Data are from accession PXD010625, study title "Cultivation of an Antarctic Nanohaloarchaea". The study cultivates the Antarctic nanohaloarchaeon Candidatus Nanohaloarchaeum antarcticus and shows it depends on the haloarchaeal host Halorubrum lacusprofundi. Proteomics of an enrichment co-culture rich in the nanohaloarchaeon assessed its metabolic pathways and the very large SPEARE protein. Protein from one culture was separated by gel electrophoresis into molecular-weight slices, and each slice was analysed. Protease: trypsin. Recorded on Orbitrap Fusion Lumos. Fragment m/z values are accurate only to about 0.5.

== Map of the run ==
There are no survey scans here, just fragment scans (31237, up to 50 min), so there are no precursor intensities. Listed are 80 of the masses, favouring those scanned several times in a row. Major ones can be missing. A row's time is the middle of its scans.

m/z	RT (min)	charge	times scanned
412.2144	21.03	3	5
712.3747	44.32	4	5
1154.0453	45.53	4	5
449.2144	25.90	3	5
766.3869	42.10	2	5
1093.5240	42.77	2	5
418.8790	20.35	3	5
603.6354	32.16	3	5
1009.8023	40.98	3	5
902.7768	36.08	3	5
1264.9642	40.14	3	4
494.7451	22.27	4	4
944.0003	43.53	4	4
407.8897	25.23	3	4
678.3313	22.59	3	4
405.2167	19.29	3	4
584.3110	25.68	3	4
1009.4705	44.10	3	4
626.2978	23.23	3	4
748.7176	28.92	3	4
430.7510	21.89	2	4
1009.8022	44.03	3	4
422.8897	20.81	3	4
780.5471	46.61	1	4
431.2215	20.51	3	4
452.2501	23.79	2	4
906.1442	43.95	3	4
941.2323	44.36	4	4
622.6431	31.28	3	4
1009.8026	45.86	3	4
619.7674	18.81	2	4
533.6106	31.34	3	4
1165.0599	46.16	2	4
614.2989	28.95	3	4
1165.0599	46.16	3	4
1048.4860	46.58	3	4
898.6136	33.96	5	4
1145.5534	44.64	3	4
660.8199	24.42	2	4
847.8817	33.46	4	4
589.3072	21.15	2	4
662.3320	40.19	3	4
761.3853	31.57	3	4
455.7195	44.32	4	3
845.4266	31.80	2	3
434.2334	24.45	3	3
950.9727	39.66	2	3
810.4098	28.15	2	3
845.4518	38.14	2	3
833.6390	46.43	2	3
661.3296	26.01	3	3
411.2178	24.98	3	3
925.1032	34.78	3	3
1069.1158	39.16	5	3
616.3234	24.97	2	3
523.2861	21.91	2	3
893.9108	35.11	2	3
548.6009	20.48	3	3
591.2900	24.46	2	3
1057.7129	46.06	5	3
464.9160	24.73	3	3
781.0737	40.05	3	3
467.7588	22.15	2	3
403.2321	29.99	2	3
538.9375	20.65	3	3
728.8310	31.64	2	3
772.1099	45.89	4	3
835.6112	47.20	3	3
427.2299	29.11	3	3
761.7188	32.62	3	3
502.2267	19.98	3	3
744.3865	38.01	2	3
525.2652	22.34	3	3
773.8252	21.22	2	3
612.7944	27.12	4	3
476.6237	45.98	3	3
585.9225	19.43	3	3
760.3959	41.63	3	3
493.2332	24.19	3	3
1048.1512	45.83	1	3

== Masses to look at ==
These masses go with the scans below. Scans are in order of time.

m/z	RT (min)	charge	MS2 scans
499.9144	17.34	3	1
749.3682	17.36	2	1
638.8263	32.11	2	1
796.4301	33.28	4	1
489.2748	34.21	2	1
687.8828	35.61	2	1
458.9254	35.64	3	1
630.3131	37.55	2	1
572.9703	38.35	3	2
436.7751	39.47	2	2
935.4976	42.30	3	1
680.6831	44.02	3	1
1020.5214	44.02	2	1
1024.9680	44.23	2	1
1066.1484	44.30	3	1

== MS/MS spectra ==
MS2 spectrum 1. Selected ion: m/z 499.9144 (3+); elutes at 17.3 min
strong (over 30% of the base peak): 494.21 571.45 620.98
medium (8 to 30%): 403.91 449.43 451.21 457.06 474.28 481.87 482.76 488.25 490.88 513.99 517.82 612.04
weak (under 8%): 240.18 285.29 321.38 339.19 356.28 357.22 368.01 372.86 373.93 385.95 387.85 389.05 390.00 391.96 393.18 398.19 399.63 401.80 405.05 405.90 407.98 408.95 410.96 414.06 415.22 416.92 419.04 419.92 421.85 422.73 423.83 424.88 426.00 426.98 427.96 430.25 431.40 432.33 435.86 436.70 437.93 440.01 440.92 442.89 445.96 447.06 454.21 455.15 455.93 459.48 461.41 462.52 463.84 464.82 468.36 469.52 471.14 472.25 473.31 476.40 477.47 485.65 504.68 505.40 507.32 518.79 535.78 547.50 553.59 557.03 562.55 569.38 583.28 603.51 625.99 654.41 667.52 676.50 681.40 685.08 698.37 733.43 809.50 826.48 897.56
Ions assigned:
* 357.22 = b3
* 432.33 = y3
* 449.43 = y7++
* 451.21 = b11+++ or y11-H2O+++
* 472.25 = b4
* 494.21 = prec-H2O+++
* 513.99 = y8++
* 569.38 = y4
* 571.45 = y9++
* 612.04 = b10++ or y10-H2O++
* 620.98 = y10++
* 698.37 = y5
* 826.48 = y6
Sequence: EKVDEAQEHREK
Match probability: 99%

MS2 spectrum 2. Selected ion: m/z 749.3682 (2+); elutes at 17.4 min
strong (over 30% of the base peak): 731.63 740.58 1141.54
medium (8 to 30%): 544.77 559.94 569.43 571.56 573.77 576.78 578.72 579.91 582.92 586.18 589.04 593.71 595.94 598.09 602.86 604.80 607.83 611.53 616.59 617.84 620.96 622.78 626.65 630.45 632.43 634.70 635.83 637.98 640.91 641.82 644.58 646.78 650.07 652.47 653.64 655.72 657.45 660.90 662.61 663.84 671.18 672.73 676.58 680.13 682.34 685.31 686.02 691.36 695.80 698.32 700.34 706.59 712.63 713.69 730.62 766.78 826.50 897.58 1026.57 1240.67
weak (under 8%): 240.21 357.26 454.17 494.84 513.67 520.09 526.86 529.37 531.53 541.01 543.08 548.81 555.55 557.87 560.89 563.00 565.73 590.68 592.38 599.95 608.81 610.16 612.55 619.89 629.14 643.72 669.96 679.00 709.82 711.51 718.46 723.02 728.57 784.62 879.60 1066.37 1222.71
The same neutral mass as scan 1, at another charge and at about the same time. Recurring here: that scan's b3, y4, y5, y6, y9++ and y10++.
Ions assigned:
* 240.21 = b2-H2O
* 357.26 = b3
* 569.43 = y4
* 571.56 = y9++
* 620.96 = y10++
* 698.32 = y5
* 740.58 = prec-H2O++
* 826.50 = y6
* 879.60 = y7-H2O
* 897.58 = y7
* 1026.57 = y8
* 1141.54 = y9
* 1240.67 = y10
Sequence: EKVDEAQEHREK
Match probability: 99%

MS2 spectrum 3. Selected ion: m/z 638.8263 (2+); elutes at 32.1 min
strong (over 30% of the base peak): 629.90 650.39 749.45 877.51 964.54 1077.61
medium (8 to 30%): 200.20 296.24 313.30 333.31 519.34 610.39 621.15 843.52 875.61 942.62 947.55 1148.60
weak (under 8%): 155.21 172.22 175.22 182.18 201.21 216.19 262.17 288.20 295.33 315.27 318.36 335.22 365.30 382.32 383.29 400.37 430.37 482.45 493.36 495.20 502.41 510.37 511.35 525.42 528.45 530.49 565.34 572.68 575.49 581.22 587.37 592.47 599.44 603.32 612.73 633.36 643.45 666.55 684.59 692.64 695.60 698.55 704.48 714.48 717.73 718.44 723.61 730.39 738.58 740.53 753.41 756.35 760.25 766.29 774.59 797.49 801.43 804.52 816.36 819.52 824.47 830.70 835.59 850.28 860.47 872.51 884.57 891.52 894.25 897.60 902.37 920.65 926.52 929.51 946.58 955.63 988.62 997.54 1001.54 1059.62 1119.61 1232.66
Ions assigned:
* 172.22 = a2
* 175.22 = y1
* 182.18 = b2-H2O
* 200.20 = b2
* 262.17 = y2
* 295.33 = b3-H2O
* 296.24 = b3-NH3
* 313.30 = b3
* 315.27 = y3-H2O
* 333.31 = y3
* 382.32 = b4-H2O
* 383.29 = b4-NH3
* 400.37 = b4
* 510.37 = b5-H2O
* 511.35 = b5-NH3
* 519.34 = y4
* 528.45 = b5
* 599.44 = a6
* 610.39 = b6-NH3
* 629.90 = prec-H2O++
* 633.36 = y5-NH3
* 650.39 = y5
* 740.53 = b7-H2O
* 749.45 = y6
* 860.47 = y7-NH3
* 877.51 = y7
* 926.52 = b8-H2O
* 946.58 = y8-H2O
* 947.55 = y8-NH3
* 964.54 = y8
* 997.54 = b9-H2O
* 1059.62 = y9-H2O
* 1077.61 = y9
* 1148.60 = y10
Sequence: QALSQVMWASR
Match probability: 99%

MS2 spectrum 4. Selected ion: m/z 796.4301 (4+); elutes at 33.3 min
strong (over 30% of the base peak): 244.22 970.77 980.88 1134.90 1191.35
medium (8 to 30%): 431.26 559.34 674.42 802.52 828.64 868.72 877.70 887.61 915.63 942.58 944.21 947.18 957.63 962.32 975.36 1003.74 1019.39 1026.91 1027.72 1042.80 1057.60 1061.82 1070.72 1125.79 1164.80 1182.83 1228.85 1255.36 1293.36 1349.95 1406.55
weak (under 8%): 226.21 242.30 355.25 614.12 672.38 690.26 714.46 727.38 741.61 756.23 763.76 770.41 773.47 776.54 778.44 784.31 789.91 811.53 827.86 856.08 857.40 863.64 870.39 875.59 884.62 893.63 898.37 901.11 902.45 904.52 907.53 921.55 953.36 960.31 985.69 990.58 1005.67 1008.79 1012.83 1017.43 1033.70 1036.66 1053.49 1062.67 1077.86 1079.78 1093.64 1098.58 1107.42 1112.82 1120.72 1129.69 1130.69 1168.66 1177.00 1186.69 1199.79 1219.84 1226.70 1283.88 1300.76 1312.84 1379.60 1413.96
Ions assigned:
* 226.21 = y2-H2O
* 242.30 = b2
* 244.22 = y2
* 355.25 = b3
* 559.34 = y5-H2O
* 674.42 = y6
* 727.38 = b6
* 802.52 = y7
* 868.72 = b15-H2O++
* 877.70 = b15++
* 915.63 = y8
* 957.63 = b8
* 970.77 = b17++
* 980.88 = b26+++
* 1026.91 = b18++
* 1061.82 = b19-H2O++
* 1070.72 = b9 or b19++
* 1125.79 = b20-H2O++
* 1130.69 = y10
* 1134.90 = b20++
* 1191.35 = b21++
* 1228.85 = y22++
* 1255.36 = b22++
* 1300.76 = y12
Sequence: KLIEQDETIRPETTVEGLSQLKPAFDPK
Match probability: 99%

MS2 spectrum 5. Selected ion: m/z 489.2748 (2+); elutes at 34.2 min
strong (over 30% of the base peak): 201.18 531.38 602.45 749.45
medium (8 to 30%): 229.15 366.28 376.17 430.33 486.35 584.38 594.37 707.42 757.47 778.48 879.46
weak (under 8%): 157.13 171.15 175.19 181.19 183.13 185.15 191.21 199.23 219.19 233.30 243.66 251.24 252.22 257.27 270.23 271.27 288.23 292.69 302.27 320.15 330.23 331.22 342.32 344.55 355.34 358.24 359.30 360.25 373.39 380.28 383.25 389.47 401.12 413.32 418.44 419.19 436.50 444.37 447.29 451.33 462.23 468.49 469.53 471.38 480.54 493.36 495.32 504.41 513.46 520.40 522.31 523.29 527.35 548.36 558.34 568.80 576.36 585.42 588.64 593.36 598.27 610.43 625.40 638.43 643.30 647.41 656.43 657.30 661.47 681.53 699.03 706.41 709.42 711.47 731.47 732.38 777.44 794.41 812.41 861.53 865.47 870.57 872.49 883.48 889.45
Ions assigned:
* 175.19 = y1
* 201.18 = a2
* 229.15 = b2
* 270.23 = y2-H2O
* 271.27 = y2-NH3
* 288.23 = y2
* 342.32 = y3-NH3
* 359.30 = y3
* 366.28 = y7-H2O++
* 376.17 = b3
* 430.33 = y4
* 447.29 = b4
* 531.38 = y5
* 584.38 = y6-H2O
* 602.45 = y6
* 731.47 = y7-H2O
* 732.38 = y7-H2O iso1
* 749.45 = y7
Sequence: DLFATAALR
Match probability: 99%

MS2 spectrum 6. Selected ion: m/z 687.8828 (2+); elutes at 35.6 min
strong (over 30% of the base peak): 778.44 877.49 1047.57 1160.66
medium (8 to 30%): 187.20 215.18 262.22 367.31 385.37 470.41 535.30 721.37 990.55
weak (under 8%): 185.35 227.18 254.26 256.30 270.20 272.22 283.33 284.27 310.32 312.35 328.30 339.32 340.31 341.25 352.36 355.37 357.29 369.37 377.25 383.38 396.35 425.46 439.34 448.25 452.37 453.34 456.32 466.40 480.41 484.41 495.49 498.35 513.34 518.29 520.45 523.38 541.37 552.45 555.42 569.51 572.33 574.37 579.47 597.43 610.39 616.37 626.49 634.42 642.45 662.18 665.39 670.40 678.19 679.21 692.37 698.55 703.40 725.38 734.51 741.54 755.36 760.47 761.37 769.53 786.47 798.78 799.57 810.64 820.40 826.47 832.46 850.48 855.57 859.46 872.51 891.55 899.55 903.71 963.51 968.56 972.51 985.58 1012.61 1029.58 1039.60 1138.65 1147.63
Ions assigned:
* 187.20 = a2
* 215.18 = b2
* 262.22 = y2
* 328.30 = b3
* 357.29 = a4
* 367.31 = b4-H2O
* 385.37 = b4
* 439.34 = y9++
* 448.25 = y4
* 470.41 = a5
* 480.41 = b5-H2O
* 498.35 = b5
* 535.30 = y5
* 569.51 = a6
* 579.47 = b6-H2O
* 597.43 = b6
* 626.49 = a7
* 634.42 = y6
* 721.37 = y7
* 760.47 = y8-H2O
* 778.44 = y8
* 859.46 = y9-H2O
* 877.49 = y9
* 990.55 = y10
* 1029.58 = y11-H2O
* 1047.57 = y11
* 1160.66 = y12
Sequence: TLLGIVGSVSADSR
Match probability: 99%

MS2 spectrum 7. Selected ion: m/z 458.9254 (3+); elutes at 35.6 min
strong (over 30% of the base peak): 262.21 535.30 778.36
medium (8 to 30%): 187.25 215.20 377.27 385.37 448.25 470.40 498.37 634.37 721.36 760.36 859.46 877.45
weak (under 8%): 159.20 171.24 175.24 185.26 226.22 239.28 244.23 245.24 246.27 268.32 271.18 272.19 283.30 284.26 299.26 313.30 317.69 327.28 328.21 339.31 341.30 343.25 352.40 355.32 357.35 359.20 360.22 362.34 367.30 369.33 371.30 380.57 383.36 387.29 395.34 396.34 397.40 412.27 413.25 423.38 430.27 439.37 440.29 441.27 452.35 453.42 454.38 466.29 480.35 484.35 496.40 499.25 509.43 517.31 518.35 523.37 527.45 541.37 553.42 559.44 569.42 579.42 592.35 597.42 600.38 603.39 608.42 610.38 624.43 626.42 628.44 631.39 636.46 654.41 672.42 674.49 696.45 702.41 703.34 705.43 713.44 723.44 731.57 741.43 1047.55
Same neutral mass as scan 6, at another charge and at about the same time. Shared peaks include scan 6's y2, y4, y5, y6, y7, y8, y9 and y11.
Ions assigned:
* 175.24 = y1
* 187.25 = a2
* 215.20 = b2
* 262.21 = y2
* 359.20 = y3-H2O
* 360.22 = y3-NH3
* 367.30 = b4-H2O
* 377.27 = y3
* 385.37 = b4
* 448.25 = y4
* 470.40 = a5
* 480.35 = b5-H2O
* 498.37 = b5
* 499.25 = b5 iso1
* 517.31 = y5-H2O
* 535.30 = y5
* 579.42 = b6-H2O
* 597.42 = b6
* 634.37 = y6
* 636.46 = b7-H2O
* 654.41 = b7
* 721.36 = y7
* 723.44 = b8-H2O
* 741.43 = b8
* 760.36 = y8-H2O
* 778.36 = y8
* 859.46 = y9-H2O
* 877.45 = y9
* 1047.55 = y11
Sequence: TLLGIVGSVSADSR
Match probability: 99%

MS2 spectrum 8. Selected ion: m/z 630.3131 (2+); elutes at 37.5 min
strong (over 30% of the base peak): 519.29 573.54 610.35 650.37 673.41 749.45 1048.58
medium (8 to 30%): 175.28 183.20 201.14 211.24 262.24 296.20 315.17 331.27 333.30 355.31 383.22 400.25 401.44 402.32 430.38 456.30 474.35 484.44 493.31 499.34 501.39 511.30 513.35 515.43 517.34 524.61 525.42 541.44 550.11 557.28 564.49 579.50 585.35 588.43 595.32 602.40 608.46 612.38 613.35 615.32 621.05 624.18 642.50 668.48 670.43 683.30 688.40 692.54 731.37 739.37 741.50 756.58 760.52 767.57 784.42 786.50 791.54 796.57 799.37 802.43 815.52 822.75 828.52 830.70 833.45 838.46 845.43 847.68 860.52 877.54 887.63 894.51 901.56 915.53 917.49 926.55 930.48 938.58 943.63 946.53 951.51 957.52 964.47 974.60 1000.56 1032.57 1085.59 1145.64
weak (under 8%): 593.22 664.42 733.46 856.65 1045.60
Relative to scan 3, this peptide measures about 17.03 Da lighter. Recurring here: that scan's y1, y2, y3, y4, y5, y6, y7 and y8. Moved by the same mass: that scan's b2 to 183.20, b3 to 296.20, b4 to 383.22, b5 to 511.30.
Ions assigned:
* 175.28 = y1
* 183.20 = b2
* 262.24 = y2
* 296.20 = b3
* 333.30 = y3
* 383.22 = b4
* 493.31 = b5-H2O
* 511.30 = b5
* 519.29 = y4
* 593.22 = b6-NH3
* 610.35 = b6
* 650.37 = y5
* 731.37 = y6-H2O
* 741.50 = b7
* 749.45 = y6
* 877.54 = y7
* 946.53 = y8-H2O
* 964.47 = y8
* 1085.59 = b10
Sequence: [Gln->pyro-Glu]-QALSQVMWASR
Match probability: 99%

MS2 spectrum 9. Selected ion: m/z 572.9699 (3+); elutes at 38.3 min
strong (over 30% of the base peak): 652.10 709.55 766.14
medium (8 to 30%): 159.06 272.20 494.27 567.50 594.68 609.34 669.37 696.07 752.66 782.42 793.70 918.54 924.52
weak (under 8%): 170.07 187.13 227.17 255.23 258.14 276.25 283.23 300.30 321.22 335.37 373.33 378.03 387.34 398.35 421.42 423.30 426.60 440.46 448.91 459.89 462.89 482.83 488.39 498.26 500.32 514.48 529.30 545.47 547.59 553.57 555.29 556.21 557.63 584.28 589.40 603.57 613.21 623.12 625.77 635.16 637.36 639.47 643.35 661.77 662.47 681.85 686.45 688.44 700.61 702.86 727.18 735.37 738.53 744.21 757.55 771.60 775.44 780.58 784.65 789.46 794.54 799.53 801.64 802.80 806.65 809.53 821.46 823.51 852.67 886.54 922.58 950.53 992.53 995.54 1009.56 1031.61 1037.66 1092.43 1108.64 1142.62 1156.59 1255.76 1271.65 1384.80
Ions assigned:
* 159.06 = immonium W
* 258.14 = y2-H2O
* 272.20 = a2
* 276.25 = y2
* 300.30 = b2
* 423.30 = y3
* 448.91 = b7++
* 459.89 = y8++
* 494.27 = y4
* 594.68 = y10++
* 609.34 = y5
* 652.10 = y11++
* 669.37 = b5-NH3
* 686.45 = b5
* 709.55 = y12++
* 766.14 = y13++
* 782.42 = b6-NH3
* 799.53 = b6
* 821.46 = y7
* 918.54 = y8
* 1009.56 = b8
* 1031.61 = y9
* 1108.64 = b9
Sequence: WIDDRLPIVDAFEK
Match probability: 99%

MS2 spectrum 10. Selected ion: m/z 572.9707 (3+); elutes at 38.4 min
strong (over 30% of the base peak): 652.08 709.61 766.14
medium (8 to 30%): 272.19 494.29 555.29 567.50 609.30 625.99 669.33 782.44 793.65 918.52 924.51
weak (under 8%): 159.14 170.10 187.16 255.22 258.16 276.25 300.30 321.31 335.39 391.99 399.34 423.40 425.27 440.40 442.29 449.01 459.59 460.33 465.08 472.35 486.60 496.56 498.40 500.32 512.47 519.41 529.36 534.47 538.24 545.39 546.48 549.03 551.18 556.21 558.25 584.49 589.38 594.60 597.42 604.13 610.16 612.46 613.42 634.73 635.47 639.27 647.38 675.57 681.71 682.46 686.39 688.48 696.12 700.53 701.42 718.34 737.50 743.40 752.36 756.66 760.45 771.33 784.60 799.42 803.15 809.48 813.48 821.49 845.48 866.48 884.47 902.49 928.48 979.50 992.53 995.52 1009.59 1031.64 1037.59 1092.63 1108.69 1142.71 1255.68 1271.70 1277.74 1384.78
The same precursor as scan 9 and at about the same time. Recurring here: scan 9's y4, y5, y7, y8, y9, y11++, y12++ and y13++.
Ions assigned:
* 258.16 = y2-H2O
* 272.19 = a2
* 276.25 = y2
* 300.30 = b2
* 494.29 = y4
* 555.29 = b9++
* 609.30 = y5
* 610.16 = y5 iso1
* 652.08 = y11++
* 669.33 = b5-NH3
* 686.39 = b5
* 709.61 = y12++
* 766.14 = y13++
* 782.44 = b6-NH3
* 799.42 = b6
* 821.49 = y7
* 918.52 = y8
* 1009.59 = b8
* 1031.64 = y9
* 1108.69 = b9
Sequence: WIDDRLPIVDAFEK
Match probability: 99%

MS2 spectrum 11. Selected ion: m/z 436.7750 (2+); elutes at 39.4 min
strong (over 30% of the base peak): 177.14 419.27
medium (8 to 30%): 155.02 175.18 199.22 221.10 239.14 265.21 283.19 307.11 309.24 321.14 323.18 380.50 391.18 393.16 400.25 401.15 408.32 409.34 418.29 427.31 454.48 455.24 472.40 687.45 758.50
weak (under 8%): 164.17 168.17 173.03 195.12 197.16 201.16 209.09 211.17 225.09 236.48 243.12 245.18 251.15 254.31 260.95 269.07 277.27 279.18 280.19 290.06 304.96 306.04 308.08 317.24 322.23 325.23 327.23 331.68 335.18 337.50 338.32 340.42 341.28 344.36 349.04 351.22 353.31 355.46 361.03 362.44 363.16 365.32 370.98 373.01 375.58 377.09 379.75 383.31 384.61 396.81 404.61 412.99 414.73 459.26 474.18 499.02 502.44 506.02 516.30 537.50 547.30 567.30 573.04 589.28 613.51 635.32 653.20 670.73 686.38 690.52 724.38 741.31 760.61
Ions assigned: no assignments
Sequence: unidentified

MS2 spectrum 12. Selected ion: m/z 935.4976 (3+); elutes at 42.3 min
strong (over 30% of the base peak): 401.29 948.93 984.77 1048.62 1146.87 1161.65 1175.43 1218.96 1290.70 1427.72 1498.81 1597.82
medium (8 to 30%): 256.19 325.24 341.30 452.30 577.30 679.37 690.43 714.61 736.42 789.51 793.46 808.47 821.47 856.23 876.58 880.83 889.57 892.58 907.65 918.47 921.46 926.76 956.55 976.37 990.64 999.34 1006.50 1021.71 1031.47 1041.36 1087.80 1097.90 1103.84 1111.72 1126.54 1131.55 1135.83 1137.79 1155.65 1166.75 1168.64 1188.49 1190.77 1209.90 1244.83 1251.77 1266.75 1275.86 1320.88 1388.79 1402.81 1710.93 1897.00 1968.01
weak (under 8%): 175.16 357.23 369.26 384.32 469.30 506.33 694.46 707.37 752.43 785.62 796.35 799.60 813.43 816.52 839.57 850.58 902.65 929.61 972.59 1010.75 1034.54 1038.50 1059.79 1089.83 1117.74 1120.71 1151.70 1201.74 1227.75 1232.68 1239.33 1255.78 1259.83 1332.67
Ions assigned:
* 175.16 = y1
* 256.19 = b3
* 341.30 = a4
* 369.26 = b4
* 506.33 = y4
* 577.30 = y5
* 690.43 = y6
* 694.46 = y20+++
* 707.37 = b8-NH3
* 714.61 = y13++
* 789.51 = y7
* 799.60 = y15++
* 850.58 = y25+++
* 856.23 = y16++
* 876.58 = y8
* 902.65 = y27+++
* 948.93 = y18++
* 984.77 = y19++
* 1031.47 = y10-NH3
* 1041.36 = y20++
* 1048.62 = y10
* 1097.90 = y21++
* 1137.79 = y22-H2O++
* 1146.87 = y22++
* 1161.65 = y11
* 1175.43 = y23++
* 1209.90 = y24-H2O++
* 1218.96 = y24++
* 1290.70 = y12
* 1427.72 = y13
* 1498.81 = y14
* 1597.82 = y15
* 1710.93 = y16
* 1897.00 = y18
* 1968.01 = y19
Sequence: VGVLSGPNLAGELVAHELTASVIASEDR
Match probability: 99%

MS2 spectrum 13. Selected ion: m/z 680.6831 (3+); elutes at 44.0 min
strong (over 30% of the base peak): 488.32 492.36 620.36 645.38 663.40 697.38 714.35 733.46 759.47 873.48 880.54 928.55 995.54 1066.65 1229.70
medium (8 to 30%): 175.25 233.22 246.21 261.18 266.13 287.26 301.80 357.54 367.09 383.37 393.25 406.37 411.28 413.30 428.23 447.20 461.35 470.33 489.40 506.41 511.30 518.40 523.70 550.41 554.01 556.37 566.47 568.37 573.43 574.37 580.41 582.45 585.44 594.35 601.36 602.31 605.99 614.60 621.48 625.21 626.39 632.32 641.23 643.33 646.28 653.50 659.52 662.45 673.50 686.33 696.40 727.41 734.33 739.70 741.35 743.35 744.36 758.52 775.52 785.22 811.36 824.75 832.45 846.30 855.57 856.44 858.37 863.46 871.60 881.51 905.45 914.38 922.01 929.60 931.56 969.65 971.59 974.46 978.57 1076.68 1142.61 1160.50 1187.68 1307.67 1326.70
Ions assigned:
* 175.25 = y1
* 246.21 = y2
* 393.25 = y3
* 428.23 = b3
* 506.41 = y4
* 511.30 = b4-H2O
* 643.33 = b5
* 645.38 = b11-H2O++
* 696.40 = b6-H2O
* 697.38 = b6-NH3
* 714.35 = b6
* 733.46 = y6
* 734.33 = y6 iso1
* 811.36 = b7
* 863.46 = y15++ or y7-NH3
* 880.54 = y7
* 881.51 = y7 iso1
* 974.46 = b8
* 995.54 = y8
* 1066.65 = y9
* 1160.50 = b10
* 1229.70 = y10
* 1307.67 = b11
* 1326.70 = y11
Sequence: QWITNAPYADFVQLFAR
Match probability: 99%

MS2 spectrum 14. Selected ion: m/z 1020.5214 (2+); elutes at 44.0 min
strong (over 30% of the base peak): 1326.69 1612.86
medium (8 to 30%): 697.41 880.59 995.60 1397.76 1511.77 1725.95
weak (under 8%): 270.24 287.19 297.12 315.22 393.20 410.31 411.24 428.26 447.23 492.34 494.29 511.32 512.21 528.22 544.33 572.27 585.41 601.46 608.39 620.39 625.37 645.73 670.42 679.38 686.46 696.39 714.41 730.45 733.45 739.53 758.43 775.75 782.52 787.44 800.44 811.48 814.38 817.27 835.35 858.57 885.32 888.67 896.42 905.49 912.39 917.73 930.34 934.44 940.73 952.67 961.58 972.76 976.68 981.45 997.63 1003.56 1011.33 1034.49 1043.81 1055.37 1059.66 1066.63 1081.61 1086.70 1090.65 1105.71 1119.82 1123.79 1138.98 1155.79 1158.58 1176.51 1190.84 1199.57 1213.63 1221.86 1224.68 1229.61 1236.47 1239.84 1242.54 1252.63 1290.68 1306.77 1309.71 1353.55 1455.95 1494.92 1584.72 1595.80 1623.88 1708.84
Same neutral mass as scan 13, at another charge and at about the same time. The peaks in common include that scan's b7, y3, y6, y7, y8, y9, y10 and y11.
Ions assigned:
* 287.19 = a2
* 297.12 = b2-H2O
* 315.22 = b2
* 393.20 = y3
* 410.31 = b3-H2O
* 428.26 = b3
* 511.32 = b4-H2O
* 512.21 = b4-NH3
* 625.37 = b5-H2O
* 686.46 = a6
* 696.39 = b6-H2O
* 697.41 = b6-NH3
* 714.41 = b6
* 733.45 = y6
* 811.48 = b7
* 880.59 = y7
* 995.60 = y8
* 1066.63 = y9
* 1229.61 = y10
* 1290.68 = b11-NH3
* 1309.71 = y11-NH3
* 1326.69 = y11
* 1397.76 = y12
* 1511.77 = y13
* 1595.80 = y14-NH3
* 1612.86 = y14
* 1725.95 = y15
Sequence: QWITNAPYADFVQLFAR
Match probability: 99%

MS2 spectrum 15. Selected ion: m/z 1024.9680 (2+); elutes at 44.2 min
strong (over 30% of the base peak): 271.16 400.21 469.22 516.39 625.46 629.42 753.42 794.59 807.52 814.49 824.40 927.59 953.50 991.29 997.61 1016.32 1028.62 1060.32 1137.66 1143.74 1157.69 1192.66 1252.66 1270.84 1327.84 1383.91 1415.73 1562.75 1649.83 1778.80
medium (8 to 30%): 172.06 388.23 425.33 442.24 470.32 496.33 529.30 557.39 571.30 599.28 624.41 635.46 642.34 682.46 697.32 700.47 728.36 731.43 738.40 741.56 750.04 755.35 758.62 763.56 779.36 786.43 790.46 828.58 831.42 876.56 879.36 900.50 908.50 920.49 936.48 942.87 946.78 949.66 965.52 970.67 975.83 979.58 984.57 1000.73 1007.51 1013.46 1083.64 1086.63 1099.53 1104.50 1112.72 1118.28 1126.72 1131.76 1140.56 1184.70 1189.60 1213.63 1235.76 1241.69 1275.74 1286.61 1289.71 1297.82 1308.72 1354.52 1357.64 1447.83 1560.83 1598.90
Ions assigned:
* 172.06 = b2
* 271.16 = b3
* 400.21 = b4
* 425.33 = y3
* 469.22 = b5-H2O
* 496.33 = y4
* 625.46 = y5
* 753.42 = y7
* 779.36 = b7-H2O
* 824.40 = y8
* 936.48 = y9-NH3
* 953.50 = y9
* 1007.51 = b9-H2O or y10-NH3
* 1016.32 = prec-H2O++
* 1137.66 = y11
* 1252.66 = y12
* 1415.73 = y13
* 1562.75 = y14
* 1649.83 = y15
* 1778.80 = y16
Sequence: NGVESFYDLAEAGAEAMFK
Match probability: 99%

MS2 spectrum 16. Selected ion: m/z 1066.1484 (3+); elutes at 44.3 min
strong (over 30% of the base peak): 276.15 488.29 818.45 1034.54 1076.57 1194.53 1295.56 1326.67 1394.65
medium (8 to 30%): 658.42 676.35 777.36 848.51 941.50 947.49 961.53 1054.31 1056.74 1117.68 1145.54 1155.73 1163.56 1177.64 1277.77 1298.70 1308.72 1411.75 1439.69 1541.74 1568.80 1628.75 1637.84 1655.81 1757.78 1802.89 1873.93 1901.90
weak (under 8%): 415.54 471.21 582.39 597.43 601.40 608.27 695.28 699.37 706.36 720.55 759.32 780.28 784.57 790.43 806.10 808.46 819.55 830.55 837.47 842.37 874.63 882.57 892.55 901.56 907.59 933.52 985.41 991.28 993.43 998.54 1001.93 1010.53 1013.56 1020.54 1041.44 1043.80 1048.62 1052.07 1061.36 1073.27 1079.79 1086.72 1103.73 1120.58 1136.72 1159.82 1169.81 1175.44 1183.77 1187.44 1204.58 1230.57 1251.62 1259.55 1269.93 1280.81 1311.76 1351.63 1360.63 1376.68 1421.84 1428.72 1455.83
Ions assigned:
* 276.15 = y2
* 488.29 = y4
* 582.39 = b10++
* 601.40 = y5
* 658.42 = y6
* 676.35 = b5
* 720.55 = b12++
* 759.32 = b6-H2O
* 777.36 = b6
* 818.45 = y7
* 819.55 = y7 iso1
* 848.51 = b7
* 933.52 = a8
* 947.49 = y8
* 961.53 = b8
* 1001.93 = b17++
* 1034.54 = y9
* 1076.57 = b9
* 1145.54 = b10-H2O
* 1163.56 = b10
* 1194.53 = y10
* 1295.56 = y11
* 1298.70 = b22++
* 1308.72 = b11-H2O
* 1326.67 = b11
* 1376.68 = y12-H2O
* 1394.65 = y12
* 1411.75 = a12
* 1439.69 = b12
* 1541.74 = y13
* 1568.80 = b13
* 1628.75 = y14
* 1637.84 = b14-H2O
* 1655.81 = b14
* 1757.78 = y15
* 1802.89 = b15
* 1873.93 = a16
* 1901.90 = b16
Sequence: ERDFQTAIDSYIESFVTC[Carbamidomethyl]SEC[Carbamidomethyl]GLPDTR
Match probability: 99%

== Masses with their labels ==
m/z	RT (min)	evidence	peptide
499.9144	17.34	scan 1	EKVDEAQEHREK
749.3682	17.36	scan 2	EKVDEAQEHREK
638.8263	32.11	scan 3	QALSQVMWASR
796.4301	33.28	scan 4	KLIEQDETIRPETTVEGLSQLKPAFDPK
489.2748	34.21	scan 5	DLFATAALR
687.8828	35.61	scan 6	TLLGIVGSVSADSR
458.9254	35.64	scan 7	TLLGIVGSVSADSR
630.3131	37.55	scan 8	[Gln->pyro-Glu]-QALSQVMWASR
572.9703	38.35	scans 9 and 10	WIDDRLPIVDAFEK
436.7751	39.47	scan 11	unlabelled
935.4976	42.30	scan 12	VGVLSGPNLAGELVAHELTASVIASEDR
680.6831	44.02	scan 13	QWITNAPYADFVQLFAR
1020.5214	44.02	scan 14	QWITNAPYADFVQLFAR
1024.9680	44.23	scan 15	NGVESFYDLAEAGAEAMFK
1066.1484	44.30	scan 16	ERDFQTAIDSYIESFVTC[Carbamidomethyl]SEC[Carbamidomethyl]GLPDTR